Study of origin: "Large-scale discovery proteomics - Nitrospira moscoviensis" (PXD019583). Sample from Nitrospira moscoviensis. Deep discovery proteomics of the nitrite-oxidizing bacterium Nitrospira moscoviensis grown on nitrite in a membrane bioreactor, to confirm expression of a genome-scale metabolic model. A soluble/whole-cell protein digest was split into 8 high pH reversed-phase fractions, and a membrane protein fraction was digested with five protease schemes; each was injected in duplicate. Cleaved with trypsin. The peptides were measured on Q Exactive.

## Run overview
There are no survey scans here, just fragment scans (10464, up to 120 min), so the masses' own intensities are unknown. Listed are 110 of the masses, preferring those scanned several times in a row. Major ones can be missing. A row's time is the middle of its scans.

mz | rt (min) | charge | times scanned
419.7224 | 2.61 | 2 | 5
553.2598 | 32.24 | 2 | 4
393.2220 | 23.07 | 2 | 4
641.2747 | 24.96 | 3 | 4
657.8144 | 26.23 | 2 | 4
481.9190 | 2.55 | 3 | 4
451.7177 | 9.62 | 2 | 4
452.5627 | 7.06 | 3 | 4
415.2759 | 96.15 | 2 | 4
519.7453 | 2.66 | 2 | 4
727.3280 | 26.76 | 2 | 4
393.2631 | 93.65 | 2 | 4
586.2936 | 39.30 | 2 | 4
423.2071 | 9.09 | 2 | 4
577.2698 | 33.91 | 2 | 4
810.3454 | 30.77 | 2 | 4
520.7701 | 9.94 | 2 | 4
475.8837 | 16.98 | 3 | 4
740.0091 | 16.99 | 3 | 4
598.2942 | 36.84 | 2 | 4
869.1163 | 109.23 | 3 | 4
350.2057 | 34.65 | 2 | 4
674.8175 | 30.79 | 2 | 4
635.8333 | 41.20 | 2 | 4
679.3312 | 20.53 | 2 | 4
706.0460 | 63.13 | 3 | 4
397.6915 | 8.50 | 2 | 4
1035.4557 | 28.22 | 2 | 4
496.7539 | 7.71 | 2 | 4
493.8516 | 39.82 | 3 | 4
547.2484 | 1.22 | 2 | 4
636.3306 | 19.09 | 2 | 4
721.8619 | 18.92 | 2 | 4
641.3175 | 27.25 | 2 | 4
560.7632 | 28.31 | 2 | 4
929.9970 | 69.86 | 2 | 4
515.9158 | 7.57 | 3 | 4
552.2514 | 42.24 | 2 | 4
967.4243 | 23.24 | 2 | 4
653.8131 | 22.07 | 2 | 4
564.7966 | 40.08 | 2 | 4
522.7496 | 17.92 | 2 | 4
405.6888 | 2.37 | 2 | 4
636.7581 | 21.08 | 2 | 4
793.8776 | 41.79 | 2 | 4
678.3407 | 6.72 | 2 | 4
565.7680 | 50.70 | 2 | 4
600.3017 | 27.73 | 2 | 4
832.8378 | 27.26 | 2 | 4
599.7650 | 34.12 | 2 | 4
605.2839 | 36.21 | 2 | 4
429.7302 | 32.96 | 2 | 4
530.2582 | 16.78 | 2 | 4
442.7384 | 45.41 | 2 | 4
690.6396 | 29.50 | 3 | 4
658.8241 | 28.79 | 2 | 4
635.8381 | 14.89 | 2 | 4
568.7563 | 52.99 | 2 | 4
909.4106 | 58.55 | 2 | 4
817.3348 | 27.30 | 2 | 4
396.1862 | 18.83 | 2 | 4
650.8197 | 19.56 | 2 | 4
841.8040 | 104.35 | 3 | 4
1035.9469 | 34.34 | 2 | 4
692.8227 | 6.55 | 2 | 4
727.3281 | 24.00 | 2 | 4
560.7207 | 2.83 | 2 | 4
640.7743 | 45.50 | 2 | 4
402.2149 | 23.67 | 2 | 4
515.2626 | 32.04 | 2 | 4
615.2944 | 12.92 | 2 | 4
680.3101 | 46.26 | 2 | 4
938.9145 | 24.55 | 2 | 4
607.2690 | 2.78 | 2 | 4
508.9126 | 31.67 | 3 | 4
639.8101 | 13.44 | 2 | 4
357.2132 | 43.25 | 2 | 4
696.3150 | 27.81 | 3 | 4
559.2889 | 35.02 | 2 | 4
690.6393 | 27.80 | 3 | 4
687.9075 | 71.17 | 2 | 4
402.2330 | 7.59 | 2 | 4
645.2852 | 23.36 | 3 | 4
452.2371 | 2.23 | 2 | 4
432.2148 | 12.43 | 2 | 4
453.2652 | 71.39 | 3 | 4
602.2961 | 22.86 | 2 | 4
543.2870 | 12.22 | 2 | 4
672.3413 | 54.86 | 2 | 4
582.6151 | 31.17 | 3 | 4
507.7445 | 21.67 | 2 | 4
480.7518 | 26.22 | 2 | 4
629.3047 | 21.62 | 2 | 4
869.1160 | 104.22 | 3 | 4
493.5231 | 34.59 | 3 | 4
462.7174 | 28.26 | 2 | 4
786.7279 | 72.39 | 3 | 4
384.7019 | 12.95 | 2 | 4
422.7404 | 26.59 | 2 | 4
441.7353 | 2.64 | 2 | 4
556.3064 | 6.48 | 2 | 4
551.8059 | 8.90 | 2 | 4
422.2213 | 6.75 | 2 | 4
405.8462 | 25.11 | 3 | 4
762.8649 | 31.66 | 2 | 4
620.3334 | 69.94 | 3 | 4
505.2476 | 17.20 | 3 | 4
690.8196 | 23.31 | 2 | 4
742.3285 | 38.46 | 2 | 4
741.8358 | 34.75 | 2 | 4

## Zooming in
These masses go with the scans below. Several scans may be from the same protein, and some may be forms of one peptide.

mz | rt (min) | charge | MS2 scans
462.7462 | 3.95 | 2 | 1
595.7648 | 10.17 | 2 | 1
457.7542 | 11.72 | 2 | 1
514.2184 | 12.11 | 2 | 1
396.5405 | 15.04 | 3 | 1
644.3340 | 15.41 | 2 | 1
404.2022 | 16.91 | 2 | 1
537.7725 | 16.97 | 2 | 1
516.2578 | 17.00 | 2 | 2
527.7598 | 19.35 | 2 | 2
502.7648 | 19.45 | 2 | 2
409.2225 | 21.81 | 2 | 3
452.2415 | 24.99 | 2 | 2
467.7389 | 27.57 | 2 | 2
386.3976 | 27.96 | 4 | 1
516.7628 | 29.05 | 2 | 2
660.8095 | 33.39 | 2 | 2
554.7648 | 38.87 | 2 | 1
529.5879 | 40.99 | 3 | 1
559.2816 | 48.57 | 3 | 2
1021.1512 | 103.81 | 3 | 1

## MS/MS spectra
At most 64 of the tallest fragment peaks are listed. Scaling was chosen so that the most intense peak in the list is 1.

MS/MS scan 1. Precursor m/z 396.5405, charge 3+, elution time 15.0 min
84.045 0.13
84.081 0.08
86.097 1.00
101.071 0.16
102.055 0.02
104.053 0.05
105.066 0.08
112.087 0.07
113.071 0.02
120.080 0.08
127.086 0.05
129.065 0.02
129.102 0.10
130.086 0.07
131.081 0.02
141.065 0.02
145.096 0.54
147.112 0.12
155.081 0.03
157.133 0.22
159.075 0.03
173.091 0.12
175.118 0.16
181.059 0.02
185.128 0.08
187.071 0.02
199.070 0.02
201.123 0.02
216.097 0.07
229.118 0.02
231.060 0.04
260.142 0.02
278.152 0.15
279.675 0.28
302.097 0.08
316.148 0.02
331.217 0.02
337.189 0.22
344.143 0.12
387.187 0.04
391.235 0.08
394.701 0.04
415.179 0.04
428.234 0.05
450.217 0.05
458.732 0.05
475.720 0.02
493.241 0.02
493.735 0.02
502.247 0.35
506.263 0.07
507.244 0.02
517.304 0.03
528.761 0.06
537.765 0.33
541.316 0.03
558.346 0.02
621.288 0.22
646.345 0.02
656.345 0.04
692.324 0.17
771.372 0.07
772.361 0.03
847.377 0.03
Likeliest peptide: LASQDDLNRR
Certainty: confident
Marked peaks: 84.045 = Q-NH3 immonium, 86.097 = L/I immonium, 101.071 = Q immonium, 112.087 = R-NH3 immonium, 131.081 = internal AS-CO, 141.065 = internal AS-H2O, 157.133 = a2, 159.075 = internal AS, 175.118 = y1, 185.128 = b2, 201.123 = internal DL-CO, 216.097 = internal SQ, 229.118 = internal DL, 231.060 = internal DD, 279.675 = y4^2, 331.217 = y2, 337.189 = y5^2, 344.143 = internal DDL, 394.701 = y6^2, 428.234 = y3-NH3, 450.217 = y7-NH3^2, 458.732 = y7^2, 493.241 = y8-H2O^2, 493.735 = y8-NH3^2, 502.247 = y8^2, 507.244 = b9^2, 528.761 = y9-H2O^2, 537.765 = y9^2, 541.316 = y4-NH3, 558.346 = y4, 656.345 = y5-NH3, 771.372 = y6-NH3

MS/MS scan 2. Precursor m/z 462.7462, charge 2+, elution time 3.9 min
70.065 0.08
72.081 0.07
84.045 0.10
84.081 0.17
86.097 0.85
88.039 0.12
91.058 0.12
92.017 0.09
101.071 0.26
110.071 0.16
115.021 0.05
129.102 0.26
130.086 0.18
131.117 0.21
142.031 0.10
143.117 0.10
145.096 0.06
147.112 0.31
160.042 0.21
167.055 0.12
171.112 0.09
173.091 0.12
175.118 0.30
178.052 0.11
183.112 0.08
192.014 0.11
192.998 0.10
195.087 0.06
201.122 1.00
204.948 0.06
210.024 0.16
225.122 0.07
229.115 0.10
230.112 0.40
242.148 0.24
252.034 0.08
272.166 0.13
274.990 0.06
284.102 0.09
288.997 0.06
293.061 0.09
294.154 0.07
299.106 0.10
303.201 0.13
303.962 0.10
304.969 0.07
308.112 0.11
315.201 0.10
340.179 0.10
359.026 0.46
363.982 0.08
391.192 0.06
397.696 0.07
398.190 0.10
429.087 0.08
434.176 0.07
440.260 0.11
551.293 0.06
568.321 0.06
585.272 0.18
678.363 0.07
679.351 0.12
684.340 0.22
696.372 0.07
Likeliest peptide: DLQQHGVK
Certainty: fairly confident
Marked peaks: 72.081 = V immonium, 84.045 = Q-NH3 immonium, 84.081 = K-NH3 immonium, 86.097 = L/I immonium, 88.039 = a1, 101.071 = Q immonium, 110.071 = H immonium, 129.102 = y1-H2O, 130.086 = y1-NH3, 147.112 = y1, 201.122 = a2, 229.115 = b2, 294.154 = internal HGV, 303.201 = y3, 340.179 = y6-NH3^2, 440.260 = y4, 551.293 = y5-NH3, 568.321 = y5, 679.351 = y6-NH3, 696.372 = y6

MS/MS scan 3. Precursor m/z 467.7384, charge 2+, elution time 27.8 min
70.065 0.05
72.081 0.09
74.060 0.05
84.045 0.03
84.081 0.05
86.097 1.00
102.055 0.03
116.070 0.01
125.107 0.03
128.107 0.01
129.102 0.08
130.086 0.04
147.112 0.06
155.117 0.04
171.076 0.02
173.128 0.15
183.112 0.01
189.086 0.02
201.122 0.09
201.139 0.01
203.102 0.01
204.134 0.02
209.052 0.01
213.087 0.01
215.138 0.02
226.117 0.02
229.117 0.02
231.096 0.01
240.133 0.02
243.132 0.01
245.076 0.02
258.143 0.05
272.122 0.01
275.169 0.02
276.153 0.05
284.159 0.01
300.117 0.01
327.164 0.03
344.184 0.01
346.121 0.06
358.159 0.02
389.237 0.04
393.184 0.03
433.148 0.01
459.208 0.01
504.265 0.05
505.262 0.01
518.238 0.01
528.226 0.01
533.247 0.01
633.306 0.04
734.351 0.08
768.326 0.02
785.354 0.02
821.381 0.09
Likeliest peptide: LSTEDLEK
Certainty: confident
Marked peaks: 74.060 = T immonium, 84.045 = E-H2O immonium, 84.081 = K-NH3 immonium, 86.097 = L/I immonium, 102.055 = E immonium, 129.102 = y1-H2O, 130.086 = y1-NH3, 147.112 = y1, 171.076 = internal ST-H2O, 173.128 = a2, 183.112 = b2-H2O, 189.086 = internal ST, 201.122 = b2, 203.102 = internal TE-CO, 213.087 = internal TE-H2O, 215.138 = internal LE-CO, 229.117 = internal DL, 231.096 = internal TE, 243.132 = internal LE, 245.076 = internal ED, 258.143 = y2-H2O, 276.153 = y2, 284.159 = b3-H2O, 346.121 = internal TED, 358.159 = internal EDL, 389.237 = y3, 459.208 = internal TEDL, 504.265 = y4, 528.226 = b5-H2O, 633.306 = y5, 734.351 = y6, 821.381 = y7

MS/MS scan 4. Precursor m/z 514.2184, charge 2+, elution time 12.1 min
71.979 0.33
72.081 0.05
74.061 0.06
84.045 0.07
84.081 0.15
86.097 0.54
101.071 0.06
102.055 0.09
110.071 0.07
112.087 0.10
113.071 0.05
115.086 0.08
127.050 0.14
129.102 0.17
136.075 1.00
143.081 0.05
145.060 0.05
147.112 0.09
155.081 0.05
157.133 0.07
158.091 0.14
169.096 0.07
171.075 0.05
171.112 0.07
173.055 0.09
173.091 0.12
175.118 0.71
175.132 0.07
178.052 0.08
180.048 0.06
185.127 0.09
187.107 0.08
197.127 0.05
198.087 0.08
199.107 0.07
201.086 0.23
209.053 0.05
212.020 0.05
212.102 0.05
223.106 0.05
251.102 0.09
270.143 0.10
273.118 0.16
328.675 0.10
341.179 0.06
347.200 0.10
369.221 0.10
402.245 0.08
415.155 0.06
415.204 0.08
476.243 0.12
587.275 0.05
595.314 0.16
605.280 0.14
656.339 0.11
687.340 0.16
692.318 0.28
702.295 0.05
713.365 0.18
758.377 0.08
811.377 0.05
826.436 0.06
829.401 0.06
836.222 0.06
Likeliest peptide: GDYSEETAR
Certainty: fairly confident
Marked peaks: 74.061 = T immonium, 84.045 = E-H2O immonium, 102.055 = E immonium, 112.087 = R-NH3 immonium, 136.075 = Y immonium, 145.060 = a2, 158.091 = y1-NH3, 173.055 = b2, 175.118 = y1, 347.200 = y3, 476.243 = y4, 587.275 = y5-H2O, 605.280 = y5, 692.318 = y6

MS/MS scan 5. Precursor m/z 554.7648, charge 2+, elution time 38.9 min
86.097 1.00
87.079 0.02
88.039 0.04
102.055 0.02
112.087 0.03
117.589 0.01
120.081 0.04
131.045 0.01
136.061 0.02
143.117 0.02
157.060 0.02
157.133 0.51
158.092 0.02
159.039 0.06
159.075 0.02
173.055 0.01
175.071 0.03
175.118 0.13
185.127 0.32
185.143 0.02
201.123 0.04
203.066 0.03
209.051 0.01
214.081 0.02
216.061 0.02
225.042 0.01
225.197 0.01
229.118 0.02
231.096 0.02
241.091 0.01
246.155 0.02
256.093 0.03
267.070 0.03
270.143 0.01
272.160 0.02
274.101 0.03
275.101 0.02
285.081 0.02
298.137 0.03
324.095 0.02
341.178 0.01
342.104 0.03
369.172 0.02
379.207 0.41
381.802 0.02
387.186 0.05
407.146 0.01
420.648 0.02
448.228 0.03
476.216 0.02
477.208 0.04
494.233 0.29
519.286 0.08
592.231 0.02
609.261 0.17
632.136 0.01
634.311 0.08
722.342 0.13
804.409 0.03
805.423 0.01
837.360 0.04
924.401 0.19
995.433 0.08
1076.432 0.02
Likeliest peptide: none found

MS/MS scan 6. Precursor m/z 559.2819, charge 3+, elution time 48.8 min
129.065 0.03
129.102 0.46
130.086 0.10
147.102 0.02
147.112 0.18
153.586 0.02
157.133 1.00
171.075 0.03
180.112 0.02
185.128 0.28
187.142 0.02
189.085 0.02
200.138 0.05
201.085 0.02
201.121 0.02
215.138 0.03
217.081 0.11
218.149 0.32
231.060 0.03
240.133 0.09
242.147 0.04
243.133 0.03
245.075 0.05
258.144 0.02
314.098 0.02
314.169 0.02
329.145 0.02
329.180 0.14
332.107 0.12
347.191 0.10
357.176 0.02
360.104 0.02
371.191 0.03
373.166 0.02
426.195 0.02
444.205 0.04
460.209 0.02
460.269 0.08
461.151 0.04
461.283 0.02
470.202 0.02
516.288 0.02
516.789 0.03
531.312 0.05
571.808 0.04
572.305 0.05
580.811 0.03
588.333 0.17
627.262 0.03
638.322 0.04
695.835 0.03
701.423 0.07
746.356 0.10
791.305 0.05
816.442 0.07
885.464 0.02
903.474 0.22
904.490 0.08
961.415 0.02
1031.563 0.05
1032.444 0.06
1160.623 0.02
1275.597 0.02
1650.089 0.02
Likeliest peptide: ALTDDEKSDLGAIEAK
Certainty: confident
Marked peaks: 129.065 = internal GA, 129.102 = y1-H2O, 130.086 = y1-NH3, 147.112 = y1, 157.133 = a2, 185.128 = b2, 187.142 = internal LT-CO, 189.085 = internal TD-CO, 200.138 = y2-H2O, 201.085 = internal EA, 201.121 = y2-NH3, 215.138 = internal LT, 217.081 = internal TD, 218.149 = y2, 231.060 = internal DD, 240.133 = internal EK-H2O, 242.147 = internal LGA, 243.133 = internal IE, 245.075 = internal DE, 258.144 = internal EK, 314.098 = internal TDD-H2O, 314.169 = internal AIE, 329.180 = y3-H2O, 332.107 = internal TDD, 347.191 = y3, 357.176 = internal DLGA, 360.104 = internal DDE, 371.191 = internal GAIE, 460.269 = y4, 461.151 = internal TDDE, 516.288 = y10^2, 531.312 = y5, 571.808 = y11-H2O^2, 572.305 = y11-H2O^2 isotope, 580.811 = y11^2, 588.333 = y6, 627.262 = b6-H2O, 638.322 = y12^2, 695.835 = y13^2, 746.356 = y14^2, 816.442 = y8, 885.464 = y9-H2O, 903.474 = y9, 1031.563 = y10

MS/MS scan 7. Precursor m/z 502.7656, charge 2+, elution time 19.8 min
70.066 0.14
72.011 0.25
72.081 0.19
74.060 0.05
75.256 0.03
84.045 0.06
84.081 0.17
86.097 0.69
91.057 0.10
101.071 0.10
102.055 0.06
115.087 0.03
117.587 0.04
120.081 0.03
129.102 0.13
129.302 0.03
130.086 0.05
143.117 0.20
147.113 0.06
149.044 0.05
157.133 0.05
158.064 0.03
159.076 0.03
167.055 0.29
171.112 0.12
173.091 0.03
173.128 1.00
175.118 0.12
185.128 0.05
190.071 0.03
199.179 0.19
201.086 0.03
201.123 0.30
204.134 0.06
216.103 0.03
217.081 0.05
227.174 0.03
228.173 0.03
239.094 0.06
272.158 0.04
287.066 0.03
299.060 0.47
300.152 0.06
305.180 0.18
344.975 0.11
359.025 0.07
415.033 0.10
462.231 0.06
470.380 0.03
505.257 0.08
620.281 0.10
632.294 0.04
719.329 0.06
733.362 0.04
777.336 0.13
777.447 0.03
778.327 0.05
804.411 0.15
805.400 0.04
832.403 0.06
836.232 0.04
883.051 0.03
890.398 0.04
Likeliest peptide: TVAIDAETGK
Certainty: confident
Marked peaks: 72.081 = V immonium, 74.060 = a1, 84.045 = E-H2O immonium, 84.081 = K-NH3 immonium, 86.097 = L/I immonium, 102.055 = E immonium, 129.102 = y1-H2O, 130.086 = y1-NH3, 143.117 = internal VA-CO, 147.113 = y1, 157.133 = internal AI-CO, 159.076 = internal TG, 171.112 = internal VA, 173.091 = internal AE-CO, 173.128 = a2, 185.128 = internal AI, 201.086 = internal AE, 201.123 = b2, 204.134 = y2, 272.158 = b3, 300.152 = internal AID, 305.180 = y3, 505.257 = y5, 620.281 = y6, 733.362 = y7, 804.411 = y8

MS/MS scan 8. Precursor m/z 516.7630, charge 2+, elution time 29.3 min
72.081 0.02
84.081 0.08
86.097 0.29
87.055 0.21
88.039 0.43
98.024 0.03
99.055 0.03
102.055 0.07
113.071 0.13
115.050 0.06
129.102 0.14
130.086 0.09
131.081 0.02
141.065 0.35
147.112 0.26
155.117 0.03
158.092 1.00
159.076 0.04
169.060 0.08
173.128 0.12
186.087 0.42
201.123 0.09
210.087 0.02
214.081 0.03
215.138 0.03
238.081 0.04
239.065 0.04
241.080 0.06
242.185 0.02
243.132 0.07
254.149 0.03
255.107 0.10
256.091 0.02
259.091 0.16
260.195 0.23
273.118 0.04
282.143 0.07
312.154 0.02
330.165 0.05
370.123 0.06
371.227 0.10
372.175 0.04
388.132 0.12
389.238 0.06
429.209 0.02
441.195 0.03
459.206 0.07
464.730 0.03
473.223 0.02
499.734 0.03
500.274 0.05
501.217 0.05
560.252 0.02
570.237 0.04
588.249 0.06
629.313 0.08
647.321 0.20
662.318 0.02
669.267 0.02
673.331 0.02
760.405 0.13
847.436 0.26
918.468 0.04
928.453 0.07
Likeliest peptide: NASLEEEIK
Certainty: confident
Marked peaks: 84.081 = K-NH3 immonium, 86.097 = L/I immonium, 87.055 = a1, 102.055 = E immonium, 129.102 = y1-H2O, 130.086 = y1-NH3, 131.081 = internal AS-CO, 141.065 = internal AS-H2O, 147.112 = y1, 158.092 = a2, 159.076 = internal AS, 169.060 = b2-NH3, 173.128 = internal SL-CO, 186.087 = b2, 201.123 = internal SL, 215.138 = internal LE-CO, 241.080 = internal EE-H2O, 242.185 = y2-H2O, 243.132 = internal LE, 255.107 = b3-H2O, 256.091 = b3-NH3, 259.091 = internal EE, 260.195 = y2, 273.118 = b3, 312.154 = internal SLE-H2O, 330.165 = internal SLE, 370.123 = internal EEE-H2O, 371.227 = y3-H2O, 372.175 = internal LEE, 388.132 = internal EEE, 389.238 = y3, 459.206 = internal SLEE, 500.274 = y4-H2O, 501.217 = internal LEEE, 629.313 = y5-H2O, 647.321 = y5, 760.405 = y6, 847.436 = y7, 918.468 = y8

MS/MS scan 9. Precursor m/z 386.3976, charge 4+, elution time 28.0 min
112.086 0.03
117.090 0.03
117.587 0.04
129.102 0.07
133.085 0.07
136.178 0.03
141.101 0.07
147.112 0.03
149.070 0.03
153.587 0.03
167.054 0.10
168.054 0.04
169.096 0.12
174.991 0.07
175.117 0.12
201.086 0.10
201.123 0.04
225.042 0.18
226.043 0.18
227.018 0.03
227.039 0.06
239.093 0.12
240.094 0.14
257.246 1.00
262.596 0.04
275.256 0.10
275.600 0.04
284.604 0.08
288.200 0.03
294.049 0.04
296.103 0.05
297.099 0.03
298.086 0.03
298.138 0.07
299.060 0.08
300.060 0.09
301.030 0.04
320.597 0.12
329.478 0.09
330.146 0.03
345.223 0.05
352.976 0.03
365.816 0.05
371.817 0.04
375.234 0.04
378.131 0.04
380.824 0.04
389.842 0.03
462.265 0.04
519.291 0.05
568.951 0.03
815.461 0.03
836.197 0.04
Likeliest peptide: none found

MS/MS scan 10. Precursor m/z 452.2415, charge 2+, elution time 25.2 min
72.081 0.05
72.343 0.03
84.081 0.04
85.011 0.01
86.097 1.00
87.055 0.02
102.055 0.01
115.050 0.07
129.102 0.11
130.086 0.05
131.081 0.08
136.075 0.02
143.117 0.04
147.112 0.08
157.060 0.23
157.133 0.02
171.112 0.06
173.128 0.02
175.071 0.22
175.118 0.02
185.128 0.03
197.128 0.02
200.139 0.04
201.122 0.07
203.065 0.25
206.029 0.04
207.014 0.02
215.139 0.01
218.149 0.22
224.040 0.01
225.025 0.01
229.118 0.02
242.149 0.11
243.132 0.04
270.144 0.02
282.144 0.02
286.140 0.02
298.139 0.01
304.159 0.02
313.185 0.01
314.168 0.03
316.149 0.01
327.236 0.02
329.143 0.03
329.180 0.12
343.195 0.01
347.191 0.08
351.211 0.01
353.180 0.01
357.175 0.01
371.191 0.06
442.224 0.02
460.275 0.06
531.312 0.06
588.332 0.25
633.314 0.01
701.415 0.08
Compared with scan 6, this peptide measures about 772.36 Da lighter. Shared peaks include scan 6's y1, y2, y3, y4, y5 and y6.
Likeliest peptide: SDLGAIEAK
Certainty: confident
Marked peaks: 84.081 = K-NH3 immonium, 86.097 = L/I immonium, 102.055 = E immonium, 129.102 = y1-H2O, 130.086 = y1-NH3, 143.117 = internal LG-CO, 147.112 = y1, 157.133 = internal AI-CO, 171.112 = internal LG, 175.071 = a2, 185.128 = internal AI, 200.139 = y2-H2O, 201.122 = y2-NH3, 203.065 = b2, 215.139 = internal IE-CO, 218.149 = y2, 229.118 = internal DL, 242.149 = internal LGA, 243.132 = internal IE, 286.140 = internal DLG, 298.139 = b3-H2O, 314.168 = internal AIE, 316.149 = b3, 329.180 = y3-H2O, 347.191 = y3, 351.211 = y7^2, 357.175 = internal DLGA, 371.191 = internal GAIE, 460.275 = y4, 531.312 = y5, 588.332 = y6, 701.415 = y7

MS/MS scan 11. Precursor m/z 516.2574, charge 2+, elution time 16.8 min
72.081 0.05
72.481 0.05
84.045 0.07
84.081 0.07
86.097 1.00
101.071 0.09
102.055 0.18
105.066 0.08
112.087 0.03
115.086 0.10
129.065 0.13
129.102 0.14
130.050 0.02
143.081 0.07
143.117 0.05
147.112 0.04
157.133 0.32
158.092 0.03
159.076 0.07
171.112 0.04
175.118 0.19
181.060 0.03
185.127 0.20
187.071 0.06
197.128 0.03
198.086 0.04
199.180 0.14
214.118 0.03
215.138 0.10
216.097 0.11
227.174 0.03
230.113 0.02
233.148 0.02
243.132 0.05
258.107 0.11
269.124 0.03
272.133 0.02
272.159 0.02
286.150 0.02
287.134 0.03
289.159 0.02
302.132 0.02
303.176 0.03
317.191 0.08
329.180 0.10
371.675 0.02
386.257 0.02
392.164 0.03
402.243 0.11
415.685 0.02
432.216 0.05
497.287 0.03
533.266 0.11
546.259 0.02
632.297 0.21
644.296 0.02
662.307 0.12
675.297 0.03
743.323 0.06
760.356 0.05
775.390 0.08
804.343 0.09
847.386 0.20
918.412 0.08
Against scan 1, this peptide measures about 156.10 Da lighter. Recurring here: that scan's b2 and y1. Moved by the same mass: scan 1's y4 to 402.243 (y3 here).
Likeliest peptide: LASQDDLNR
Certainty: confident
Marked peaks: 84.045 = Q-NH3 immonium, 86.097 = L/I immonium, 101.071 = Q immonium, 112.087 = R-NH3 immonium, 157.133 = a2, 158.092 = y1-NH3, 159.076 = internal AS, 175.118 = y1, 185.127 = b2, 198.086 = internal SQ-H2O, 216.097 = internal SQ, 269.124 = internal ASQ-H2O, 272.133 = y2-NH3, 272.159 = b3, 287.134 = internal ASQ, 289.159 = y2, 371.675 = y6-H2O^2, 402.243 = y3, 415.685 = y7-NH3^2, 632.297 = y5, 743.323 = y6-NH3, 760.356 = y6, 847.386 = y7
Apparently also in the isolation window: AGELETDAAR (2+), giving 129.065 = b2, 258.107 = b3, 317.191 = y3, 432.216 = y4, 533.266 = y5, 662.307 = y6, 775.390 = y7

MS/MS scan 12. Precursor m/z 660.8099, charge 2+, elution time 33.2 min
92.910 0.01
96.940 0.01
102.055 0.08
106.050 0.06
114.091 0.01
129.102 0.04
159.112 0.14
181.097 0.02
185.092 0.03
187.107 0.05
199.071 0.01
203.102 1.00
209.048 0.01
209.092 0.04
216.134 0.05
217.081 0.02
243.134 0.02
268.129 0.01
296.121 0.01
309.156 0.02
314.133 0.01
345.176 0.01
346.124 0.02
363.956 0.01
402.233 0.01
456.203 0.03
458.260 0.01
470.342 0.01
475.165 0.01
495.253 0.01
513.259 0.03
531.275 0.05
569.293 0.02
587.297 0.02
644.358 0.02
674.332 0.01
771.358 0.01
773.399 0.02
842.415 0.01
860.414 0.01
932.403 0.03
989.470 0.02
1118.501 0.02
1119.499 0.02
Likeliest peptide: SVSKELESEEPS
Certainty: confident
Marked peaks: 102.055 = E immonium, 106.050 = y1, 159.112 = a2, 185.092 = y2-H2O, 187.107 = b2, 199.071 = internal ES-H2O, 203.102 = y2, 216.134 = internal SK, 217.081 = internal ES, 243.134 = internal EL, 314.133 = y3-H2O, 345.176 = internal SKE, 346.124 = internal ESE, 402.233 = b4, 458.260 = internal SKEL, 475.165 = internal ESEE, 513.259 = b5-H2O, 531.275 = b5, 644.358 = b6, 773.399 = b7, 842.415 = b8-H2O, 989.470 = b9

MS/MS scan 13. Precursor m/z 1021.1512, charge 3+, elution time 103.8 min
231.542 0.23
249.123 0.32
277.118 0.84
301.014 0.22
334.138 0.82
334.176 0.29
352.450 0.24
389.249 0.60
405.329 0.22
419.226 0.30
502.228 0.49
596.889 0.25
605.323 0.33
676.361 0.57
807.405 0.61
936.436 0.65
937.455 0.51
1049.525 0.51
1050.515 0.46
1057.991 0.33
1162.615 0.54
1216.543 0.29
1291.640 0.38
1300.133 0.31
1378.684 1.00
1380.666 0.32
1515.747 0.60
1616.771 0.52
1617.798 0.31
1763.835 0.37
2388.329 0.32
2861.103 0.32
Likeliest peptide: SVFEGLWQTSYFTHSELIEMATDTLR
Certainty: confident
Marked peaks: 249.123 = internal FT, 277.118 = internal FE, 334.138 = internal FEG, 334.176 = b3, 389.249 = y3, 502.228 = b5-H2O, 605.323 = y5, 676.361 = y6, 807.405 = y7, 936.436 = y8, 1049.525 = y9, 1057.991 = y18^2, 1162.615 = y10, 1291.640 = y11, 1300.133 = y22^2, 1378.684 = y12, 1515.747 = y13, 1616.771 = y14, 1763.835 = y15

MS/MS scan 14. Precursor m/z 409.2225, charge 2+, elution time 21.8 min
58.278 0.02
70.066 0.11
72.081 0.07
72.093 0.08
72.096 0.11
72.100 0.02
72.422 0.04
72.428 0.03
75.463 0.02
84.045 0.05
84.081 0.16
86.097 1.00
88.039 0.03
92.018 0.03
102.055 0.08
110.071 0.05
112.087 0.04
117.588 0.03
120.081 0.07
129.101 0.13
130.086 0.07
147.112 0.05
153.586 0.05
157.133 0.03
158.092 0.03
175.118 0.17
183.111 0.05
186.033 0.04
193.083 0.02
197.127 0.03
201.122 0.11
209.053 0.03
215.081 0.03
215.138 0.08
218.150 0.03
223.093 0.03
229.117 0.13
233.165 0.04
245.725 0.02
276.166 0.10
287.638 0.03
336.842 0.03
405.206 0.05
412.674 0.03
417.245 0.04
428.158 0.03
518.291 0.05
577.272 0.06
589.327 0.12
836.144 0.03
Likeliest peptide: LDALETR
Certainty: confident
Marked peaks: 84.045 = E-H2O immonium, 86.097 = L/I immonium, 88.039 = D immonium, 102.055 = E immonium, 112.087 = R-NH3 immonium, 158.092 = y1-NH3, 175.118 = y1, 201.122 = a2, 229.117 = b2, 276.166 = y2, 405.206 = y3, 518.291 = y4, 589.327 = y5

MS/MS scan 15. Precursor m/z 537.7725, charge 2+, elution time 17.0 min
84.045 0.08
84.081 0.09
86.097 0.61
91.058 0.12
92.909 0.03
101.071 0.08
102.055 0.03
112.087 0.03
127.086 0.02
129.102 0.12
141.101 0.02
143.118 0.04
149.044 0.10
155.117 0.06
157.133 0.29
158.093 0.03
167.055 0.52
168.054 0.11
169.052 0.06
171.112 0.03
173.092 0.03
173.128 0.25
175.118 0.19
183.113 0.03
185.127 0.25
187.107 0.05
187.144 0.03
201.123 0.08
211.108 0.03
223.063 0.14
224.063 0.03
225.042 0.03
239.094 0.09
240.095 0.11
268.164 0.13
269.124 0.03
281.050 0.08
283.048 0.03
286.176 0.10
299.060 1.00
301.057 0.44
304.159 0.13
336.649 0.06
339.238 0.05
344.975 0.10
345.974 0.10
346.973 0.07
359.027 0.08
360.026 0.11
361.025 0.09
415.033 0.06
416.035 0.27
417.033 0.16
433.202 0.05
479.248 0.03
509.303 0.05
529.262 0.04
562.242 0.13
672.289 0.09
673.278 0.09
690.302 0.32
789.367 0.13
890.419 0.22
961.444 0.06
Likeliest peptide: LATVQEEER
Certainty: confident
Marked peaks: 84.045 = E-H2O immonium, 86.097 = L/I immonium, 101.071 = Q immonium, 102.055 = E immonium, 112.087 = R-NH3 immonium, 157.133 = a2, 158.093 = y1-NH3, 175.118 = y1, 185.127 = b2, 268.164 = b3-H2O, 286.176 = b3, 304.159 = y2, 336.649 = y5-H2O^2, 433.202 = y3, 529.262 = precursor-NH3^2, 562.242 = y4, 672.289 = y5-H2O, 673.278 = y5-NH3, 690.302 = y5, 789.367 = y6, 890.419 = y7, 961.444 = y8

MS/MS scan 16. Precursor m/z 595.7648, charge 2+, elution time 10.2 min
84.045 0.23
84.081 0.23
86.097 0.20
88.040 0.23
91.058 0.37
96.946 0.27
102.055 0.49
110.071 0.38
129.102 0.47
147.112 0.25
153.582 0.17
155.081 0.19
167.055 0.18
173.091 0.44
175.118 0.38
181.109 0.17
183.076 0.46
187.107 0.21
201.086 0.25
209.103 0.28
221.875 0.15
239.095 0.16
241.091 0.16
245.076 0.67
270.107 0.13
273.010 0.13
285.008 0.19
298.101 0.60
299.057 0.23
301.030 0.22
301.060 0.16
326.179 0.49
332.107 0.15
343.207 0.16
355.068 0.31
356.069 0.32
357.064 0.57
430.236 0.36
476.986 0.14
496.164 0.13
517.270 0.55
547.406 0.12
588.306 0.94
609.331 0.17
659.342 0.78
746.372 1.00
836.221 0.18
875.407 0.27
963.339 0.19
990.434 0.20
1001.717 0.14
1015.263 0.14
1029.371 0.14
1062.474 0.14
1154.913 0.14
Likeliest peptide: EADESAASSPAR
Certainty: confident
Marked peaks: 84.045 = E-H2O immonium, 88.040 = D immonium, 102.055 = a1, 173.091 = a2, 175.118 = y1, 183.076 = b2-H2O, 201.086 = b2, 245.076 = internal DE, 298.101 = b3-H2O, 326.179 = y3-NH3, 332.107 = internal DES, 343.207 = y3, 430.236 = y4, 517.270 = y5, 588.306 = y6, 659.342 = y7, 746.372 = y8, 875.407 = y9, 990.434 = y10

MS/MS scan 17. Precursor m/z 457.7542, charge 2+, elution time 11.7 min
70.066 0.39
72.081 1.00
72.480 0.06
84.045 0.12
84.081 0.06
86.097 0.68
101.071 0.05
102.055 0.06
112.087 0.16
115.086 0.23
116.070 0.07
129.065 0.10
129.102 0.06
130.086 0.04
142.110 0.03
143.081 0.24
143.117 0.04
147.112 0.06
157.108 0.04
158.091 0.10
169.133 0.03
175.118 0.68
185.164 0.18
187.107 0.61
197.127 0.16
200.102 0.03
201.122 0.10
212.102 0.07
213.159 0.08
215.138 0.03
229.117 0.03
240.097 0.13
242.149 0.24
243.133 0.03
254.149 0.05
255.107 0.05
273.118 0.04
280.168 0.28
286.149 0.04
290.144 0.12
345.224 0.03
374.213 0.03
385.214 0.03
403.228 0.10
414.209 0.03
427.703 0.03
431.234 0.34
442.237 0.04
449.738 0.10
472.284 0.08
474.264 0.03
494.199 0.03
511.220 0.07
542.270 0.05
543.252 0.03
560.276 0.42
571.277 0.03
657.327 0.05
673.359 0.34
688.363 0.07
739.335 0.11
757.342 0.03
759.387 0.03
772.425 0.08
Likeliest peptide: AAVIEGAQR
Certainty: confident
Marked peaks: 72.081 = V immonium, 84.045 = E-H2O immonium, 86.097 = L/I immonium, 101.071 = Q immonium, 102.055 = E immonium, 112.087 = R-NH3 immonium, 115.086 = a2, 129.065 = internal GA, 143.081 = b2, 157.108 = y1-H2O, 158.091 = y1-NH3, 175.118 = y1, 185.164 = internal VI-CO, 200.102 = internal AQ, 213.159 = internal VI, 215.138 = internal IE-CO, 242.149 = b3, 243.133 = internal IE, 286.149 = y2-NH3, 374.213 = y3, 414.209 = y4-NH3, 431.234 = y4, 542.270 = y5-H2O, 543.252 = y5-NH3, 560.276 = y5, 673.359 = y6, 772.425 = y7

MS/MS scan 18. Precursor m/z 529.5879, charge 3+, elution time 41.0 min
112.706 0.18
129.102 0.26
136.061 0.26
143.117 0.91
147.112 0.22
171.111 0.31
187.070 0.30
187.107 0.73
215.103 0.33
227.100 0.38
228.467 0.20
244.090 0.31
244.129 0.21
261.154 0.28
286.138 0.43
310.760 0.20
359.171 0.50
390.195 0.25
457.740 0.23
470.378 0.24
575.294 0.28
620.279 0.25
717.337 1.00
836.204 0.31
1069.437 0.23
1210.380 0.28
Likeliest peptide: AVDVEGGELPETENK
Certainty: confident
Marked peaks: 129.102 = y1-H2O, 143.117 = a2, 147.112 = y1, 171.111 = b2, 187.070 = internal EG, 187.107 = internal VD-CO, 215.103 = internal VD, 227.100 = internal PE, 244.090 = internal EN, 244.129 = y2-NH3, 261.154 = y2, 286.138 = b3, 359.171 = y6^2, 390.195 = y3, 620.279 = y5, 717.337 = y6

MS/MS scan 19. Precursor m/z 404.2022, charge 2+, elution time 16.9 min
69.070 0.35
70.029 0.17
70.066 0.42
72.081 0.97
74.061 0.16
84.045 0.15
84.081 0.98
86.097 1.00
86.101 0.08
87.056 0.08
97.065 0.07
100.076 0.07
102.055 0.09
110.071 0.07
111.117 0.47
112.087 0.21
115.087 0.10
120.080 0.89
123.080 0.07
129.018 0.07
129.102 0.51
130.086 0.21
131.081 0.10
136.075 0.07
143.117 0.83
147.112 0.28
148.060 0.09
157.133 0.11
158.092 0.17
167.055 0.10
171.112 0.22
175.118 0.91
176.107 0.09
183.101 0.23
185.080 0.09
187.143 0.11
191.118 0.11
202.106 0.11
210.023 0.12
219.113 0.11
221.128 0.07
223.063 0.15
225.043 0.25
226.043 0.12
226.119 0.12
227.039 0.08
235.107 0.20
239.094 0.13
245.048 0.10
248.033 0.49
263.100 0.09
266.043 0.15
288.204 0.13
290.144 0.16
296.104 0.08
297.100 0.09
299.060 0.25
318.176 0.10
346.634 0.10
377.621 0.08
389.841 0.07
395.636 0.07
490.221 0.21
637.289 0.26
Likeliest peptide: AVFAEDR
Certainty: fairly confident
Marked peaks: 72.081 = V immonium, 84.045 = E-H2O immonium, 102.055 = E immonium, 112.087 = R-NH3 immonium, 120.080 = F immonium, 143.117 = a2, 158.092 = y1-NH3, 171.112 = b2, 175.118 = y1, 290.144 = y2, 318.176 = b3, 490.221 = y4, 637.289 = y5

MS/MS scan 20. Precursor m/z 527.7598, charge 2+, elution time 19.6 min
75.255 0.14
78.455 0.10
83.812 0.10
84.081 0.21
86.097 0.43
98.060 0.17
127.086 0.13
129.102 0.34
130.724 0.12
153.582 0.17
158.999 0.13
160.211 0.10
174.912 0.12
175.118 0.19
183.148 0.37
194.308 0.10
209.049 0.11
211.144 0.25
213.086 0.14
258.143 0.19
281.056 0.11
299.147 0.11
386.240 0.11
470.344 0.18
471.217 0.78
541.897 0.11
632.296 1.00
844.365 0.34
Likeliest peptide: LPPDPSEGSR
Certainty: leaning
Marked peaks: 86.097 = L/I immonium, 175.118 = y1, 183.148 = a2, 211.144 = b2, 213.086 = internal PD, 471.217 = y9^2, 632.296 = y6

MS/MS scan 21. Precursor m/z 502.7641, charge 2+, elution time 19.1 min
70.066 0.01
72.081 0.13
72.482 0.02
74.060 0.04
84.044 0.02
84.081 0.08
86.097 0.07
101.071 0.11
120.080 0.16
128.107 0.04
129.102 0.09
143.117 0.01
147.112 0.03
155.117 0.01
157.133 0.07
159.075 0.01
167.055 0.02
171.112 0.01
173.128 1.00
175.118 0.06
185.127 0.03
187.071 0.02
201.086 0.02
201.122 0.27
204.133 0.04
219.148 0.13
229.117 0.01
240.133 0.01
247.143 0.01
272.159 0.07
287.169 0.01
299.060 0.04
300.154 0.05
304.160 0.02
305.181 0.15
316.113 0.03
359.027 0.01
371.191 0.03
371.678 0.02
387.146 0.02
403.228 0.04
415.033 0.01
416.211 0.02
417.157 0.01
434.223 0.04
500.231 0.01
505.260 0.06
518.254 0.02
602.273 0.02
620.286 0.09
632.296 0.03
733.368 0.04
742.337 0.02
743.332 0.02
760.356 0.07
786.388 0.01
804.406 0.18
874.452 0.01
The same precursor as scan 7. The peaks in common include that scan's b3, y1, y2, y3, y5, y6, y7 and y8.
Likeliest peptide: TVAIDAETGK
Certainty: confident
Marked peaks: 72.081 = V immonium, 74.060 = a1, 84.044 = E-H2O immonium, 84.081 = K-NH3 immonium, 86.097 = L/I immonium, 129.102 = y1-H2O, 143.117 = internal VA-CO, 147.112 = y1, 157.133 = internal AI-CO, 159.075 = internal TG, 171.112 = internal VA, 173.128 = a2, 185.127 = internal AI, 187.071 = internal DA, 201.086 = internal AE, 201.122 = b2, 204.133 = y2, 229.117 = internal ID, 272.159 = b3, 287.169 = y3-H2O, 300.154 = internal AID, 305.181 = y3, 316.113 = internal DAE, 371.191 = internal AIDA, 416.211 = y4-H2O, 417.157 = internal DAET, 434.223 = y4, 505.260 = y5, 602.273 = y6-H2O, 620.286 = y6, 733.368 = y7, 786.388 = y8-H2O, 804.406 = y8
Apparently also in the isolation window: FVQNDVER (2+), giving 175.118 = y1, 247.143 = b2, 304.160 = y2, 403.228 = y3, 518.254 = y4, 632.296 = y5, 760.356 = y6

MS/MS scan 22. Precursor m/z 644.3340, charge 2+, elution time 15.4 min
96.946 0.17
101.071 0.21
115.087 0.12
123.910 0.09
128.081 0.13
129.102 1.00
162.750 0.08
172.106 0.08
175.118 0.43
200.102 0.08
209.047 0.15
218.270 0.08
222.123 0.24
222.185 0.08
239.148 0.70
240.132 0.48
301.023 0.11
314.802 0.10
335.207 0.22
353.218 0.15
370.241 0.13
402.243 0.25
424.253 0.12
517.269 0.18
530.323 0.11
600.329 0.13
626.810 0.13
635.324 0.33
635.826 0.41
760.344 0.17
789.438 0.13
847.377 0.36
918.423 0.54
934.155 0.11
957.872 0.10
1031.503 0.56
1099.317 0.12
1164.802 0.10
Compared with scan 11, the neutral mass is about 256.15 Da heavier. Recurring here: scan 11's y1, y3, y6 and y7.
Likeliest peptide: QKLASQDDLNR
Certainty: confident
Marked peaks: 101.071 = a1, 175.118 = y1, 239.148 = b2-H2O, 240.132 = b2-NH3, 353.218 = b3-NH3, 370.241 = b3, 402.243 = y3, 424.253 = b4-NH3, 517.269 = y4, 635.324 = precursor-H2O^2, 635.826 = precursor-NH3^2, 760.344 = y6, 847.377 = y7, 918.423 = y8, 1031.503 = y9

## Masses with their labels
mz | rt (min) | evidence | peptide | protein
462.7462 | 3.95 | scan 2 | DLQQHGVK | ftsH
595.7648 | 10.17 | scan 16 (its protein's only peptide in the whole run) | EADESAASSPAR | Putative phytochrome sensor protein (A0A0K2G7K2) (rests on one peptide)
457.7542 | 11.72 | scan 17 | AAVIEGAQR | ftsH
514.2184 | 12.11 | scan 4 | GDYSEETAR | ftsH
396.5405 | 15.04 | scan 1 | LASQDDLNRR | Putative Cell division protein ZapB (A0A0K2GHV9)
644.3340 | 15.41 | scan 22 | QKLASQDDLNR | Putative Cell division protein ZapB (A0A0K2GHV9)
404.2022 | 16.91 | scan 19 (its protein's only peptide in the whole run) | AVFAEDR | PIN domain-containing protein (A0A0K2GIK8) (rests on one peptide)
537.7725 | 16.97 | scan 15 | LATVQEEER | Nitrogen regulation protein B (A0A0K2GHC1)
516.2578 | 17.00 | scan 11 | LASQDDLNR | Putative Cell division protein ZapB (A0A0K2GHV9)
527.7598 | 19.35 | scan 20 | LPPDPSEGSR (uncertain) | Nitrogen regulation protein B (A0A0K2GHC1), if the peptide is right
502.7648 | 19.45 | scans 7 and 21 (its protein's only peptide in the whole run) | TVAIDAETGK | PepSY domain-containing protein (A0A0K2GDF8) (rests on one peptide)
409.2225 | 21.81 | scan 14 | LDALETR | Putative Cell division protein ZapB (A0A0K2GHV9)
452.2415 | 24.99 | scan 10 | SDLGAIEAK | Periplasmic heavy metal sensor (A0A0K2GH25)
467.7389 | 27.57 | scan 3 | LSTEDLEK | mutL
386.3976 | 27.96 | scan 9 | unknown | -
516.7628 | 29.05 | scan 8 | NASLEEEIK | Putative Cell division protein ZapB (A0A0K2GHV9)
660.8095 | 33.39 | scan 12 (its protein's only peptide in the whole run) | SVSKELESEEPS | lpxA (rests on one peptide)
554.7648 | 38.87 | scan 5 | unknown | -
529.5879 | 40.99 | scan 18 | AVDVEGGELPETENK | Uncharacterized protein (A0A0K2GGQ6)
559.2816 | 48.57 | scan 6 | ALTDDEKSDLGAIEAK | Periplasmic heavy metal sensor (A0A0K2GH25)
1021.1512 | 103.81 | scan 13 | SVFEGLWQTSYFTHSELIEMATDTLR | Uncharacterized protein (A0A0K2GGQ6)

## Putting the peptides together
- Scans 1, 8, 11, 14 and 22: 5 peptides of Putative Cell division protein ZapB (NITMOv2_4173, A0A0K2GHV9). These scans cover residues 6-12, 27-35 and 39-50 of its 84 residues.
- Scans 2, 4 and 17: 3 peptides of ATP-dependent zinc metalloprotease FtsH (ftsH, A0A0K2GHB2). These scans cover residues 88-95, 540-548 and 574-582 of its 601 residues.
- Scans 6 and 10: 2 peptides of Periplasmic heavy metal sensor (NITMOv2_3763, A0A0K2GH25). These scans cover residues 109-124 of its 210 residues.
- Scans 13 and 18: 2 peptides of Uncharacterized protein (NITMOv2_3627, A0A0K2GGQ6). These scans cover residues 224-249 and 254-268 of its 332 residues.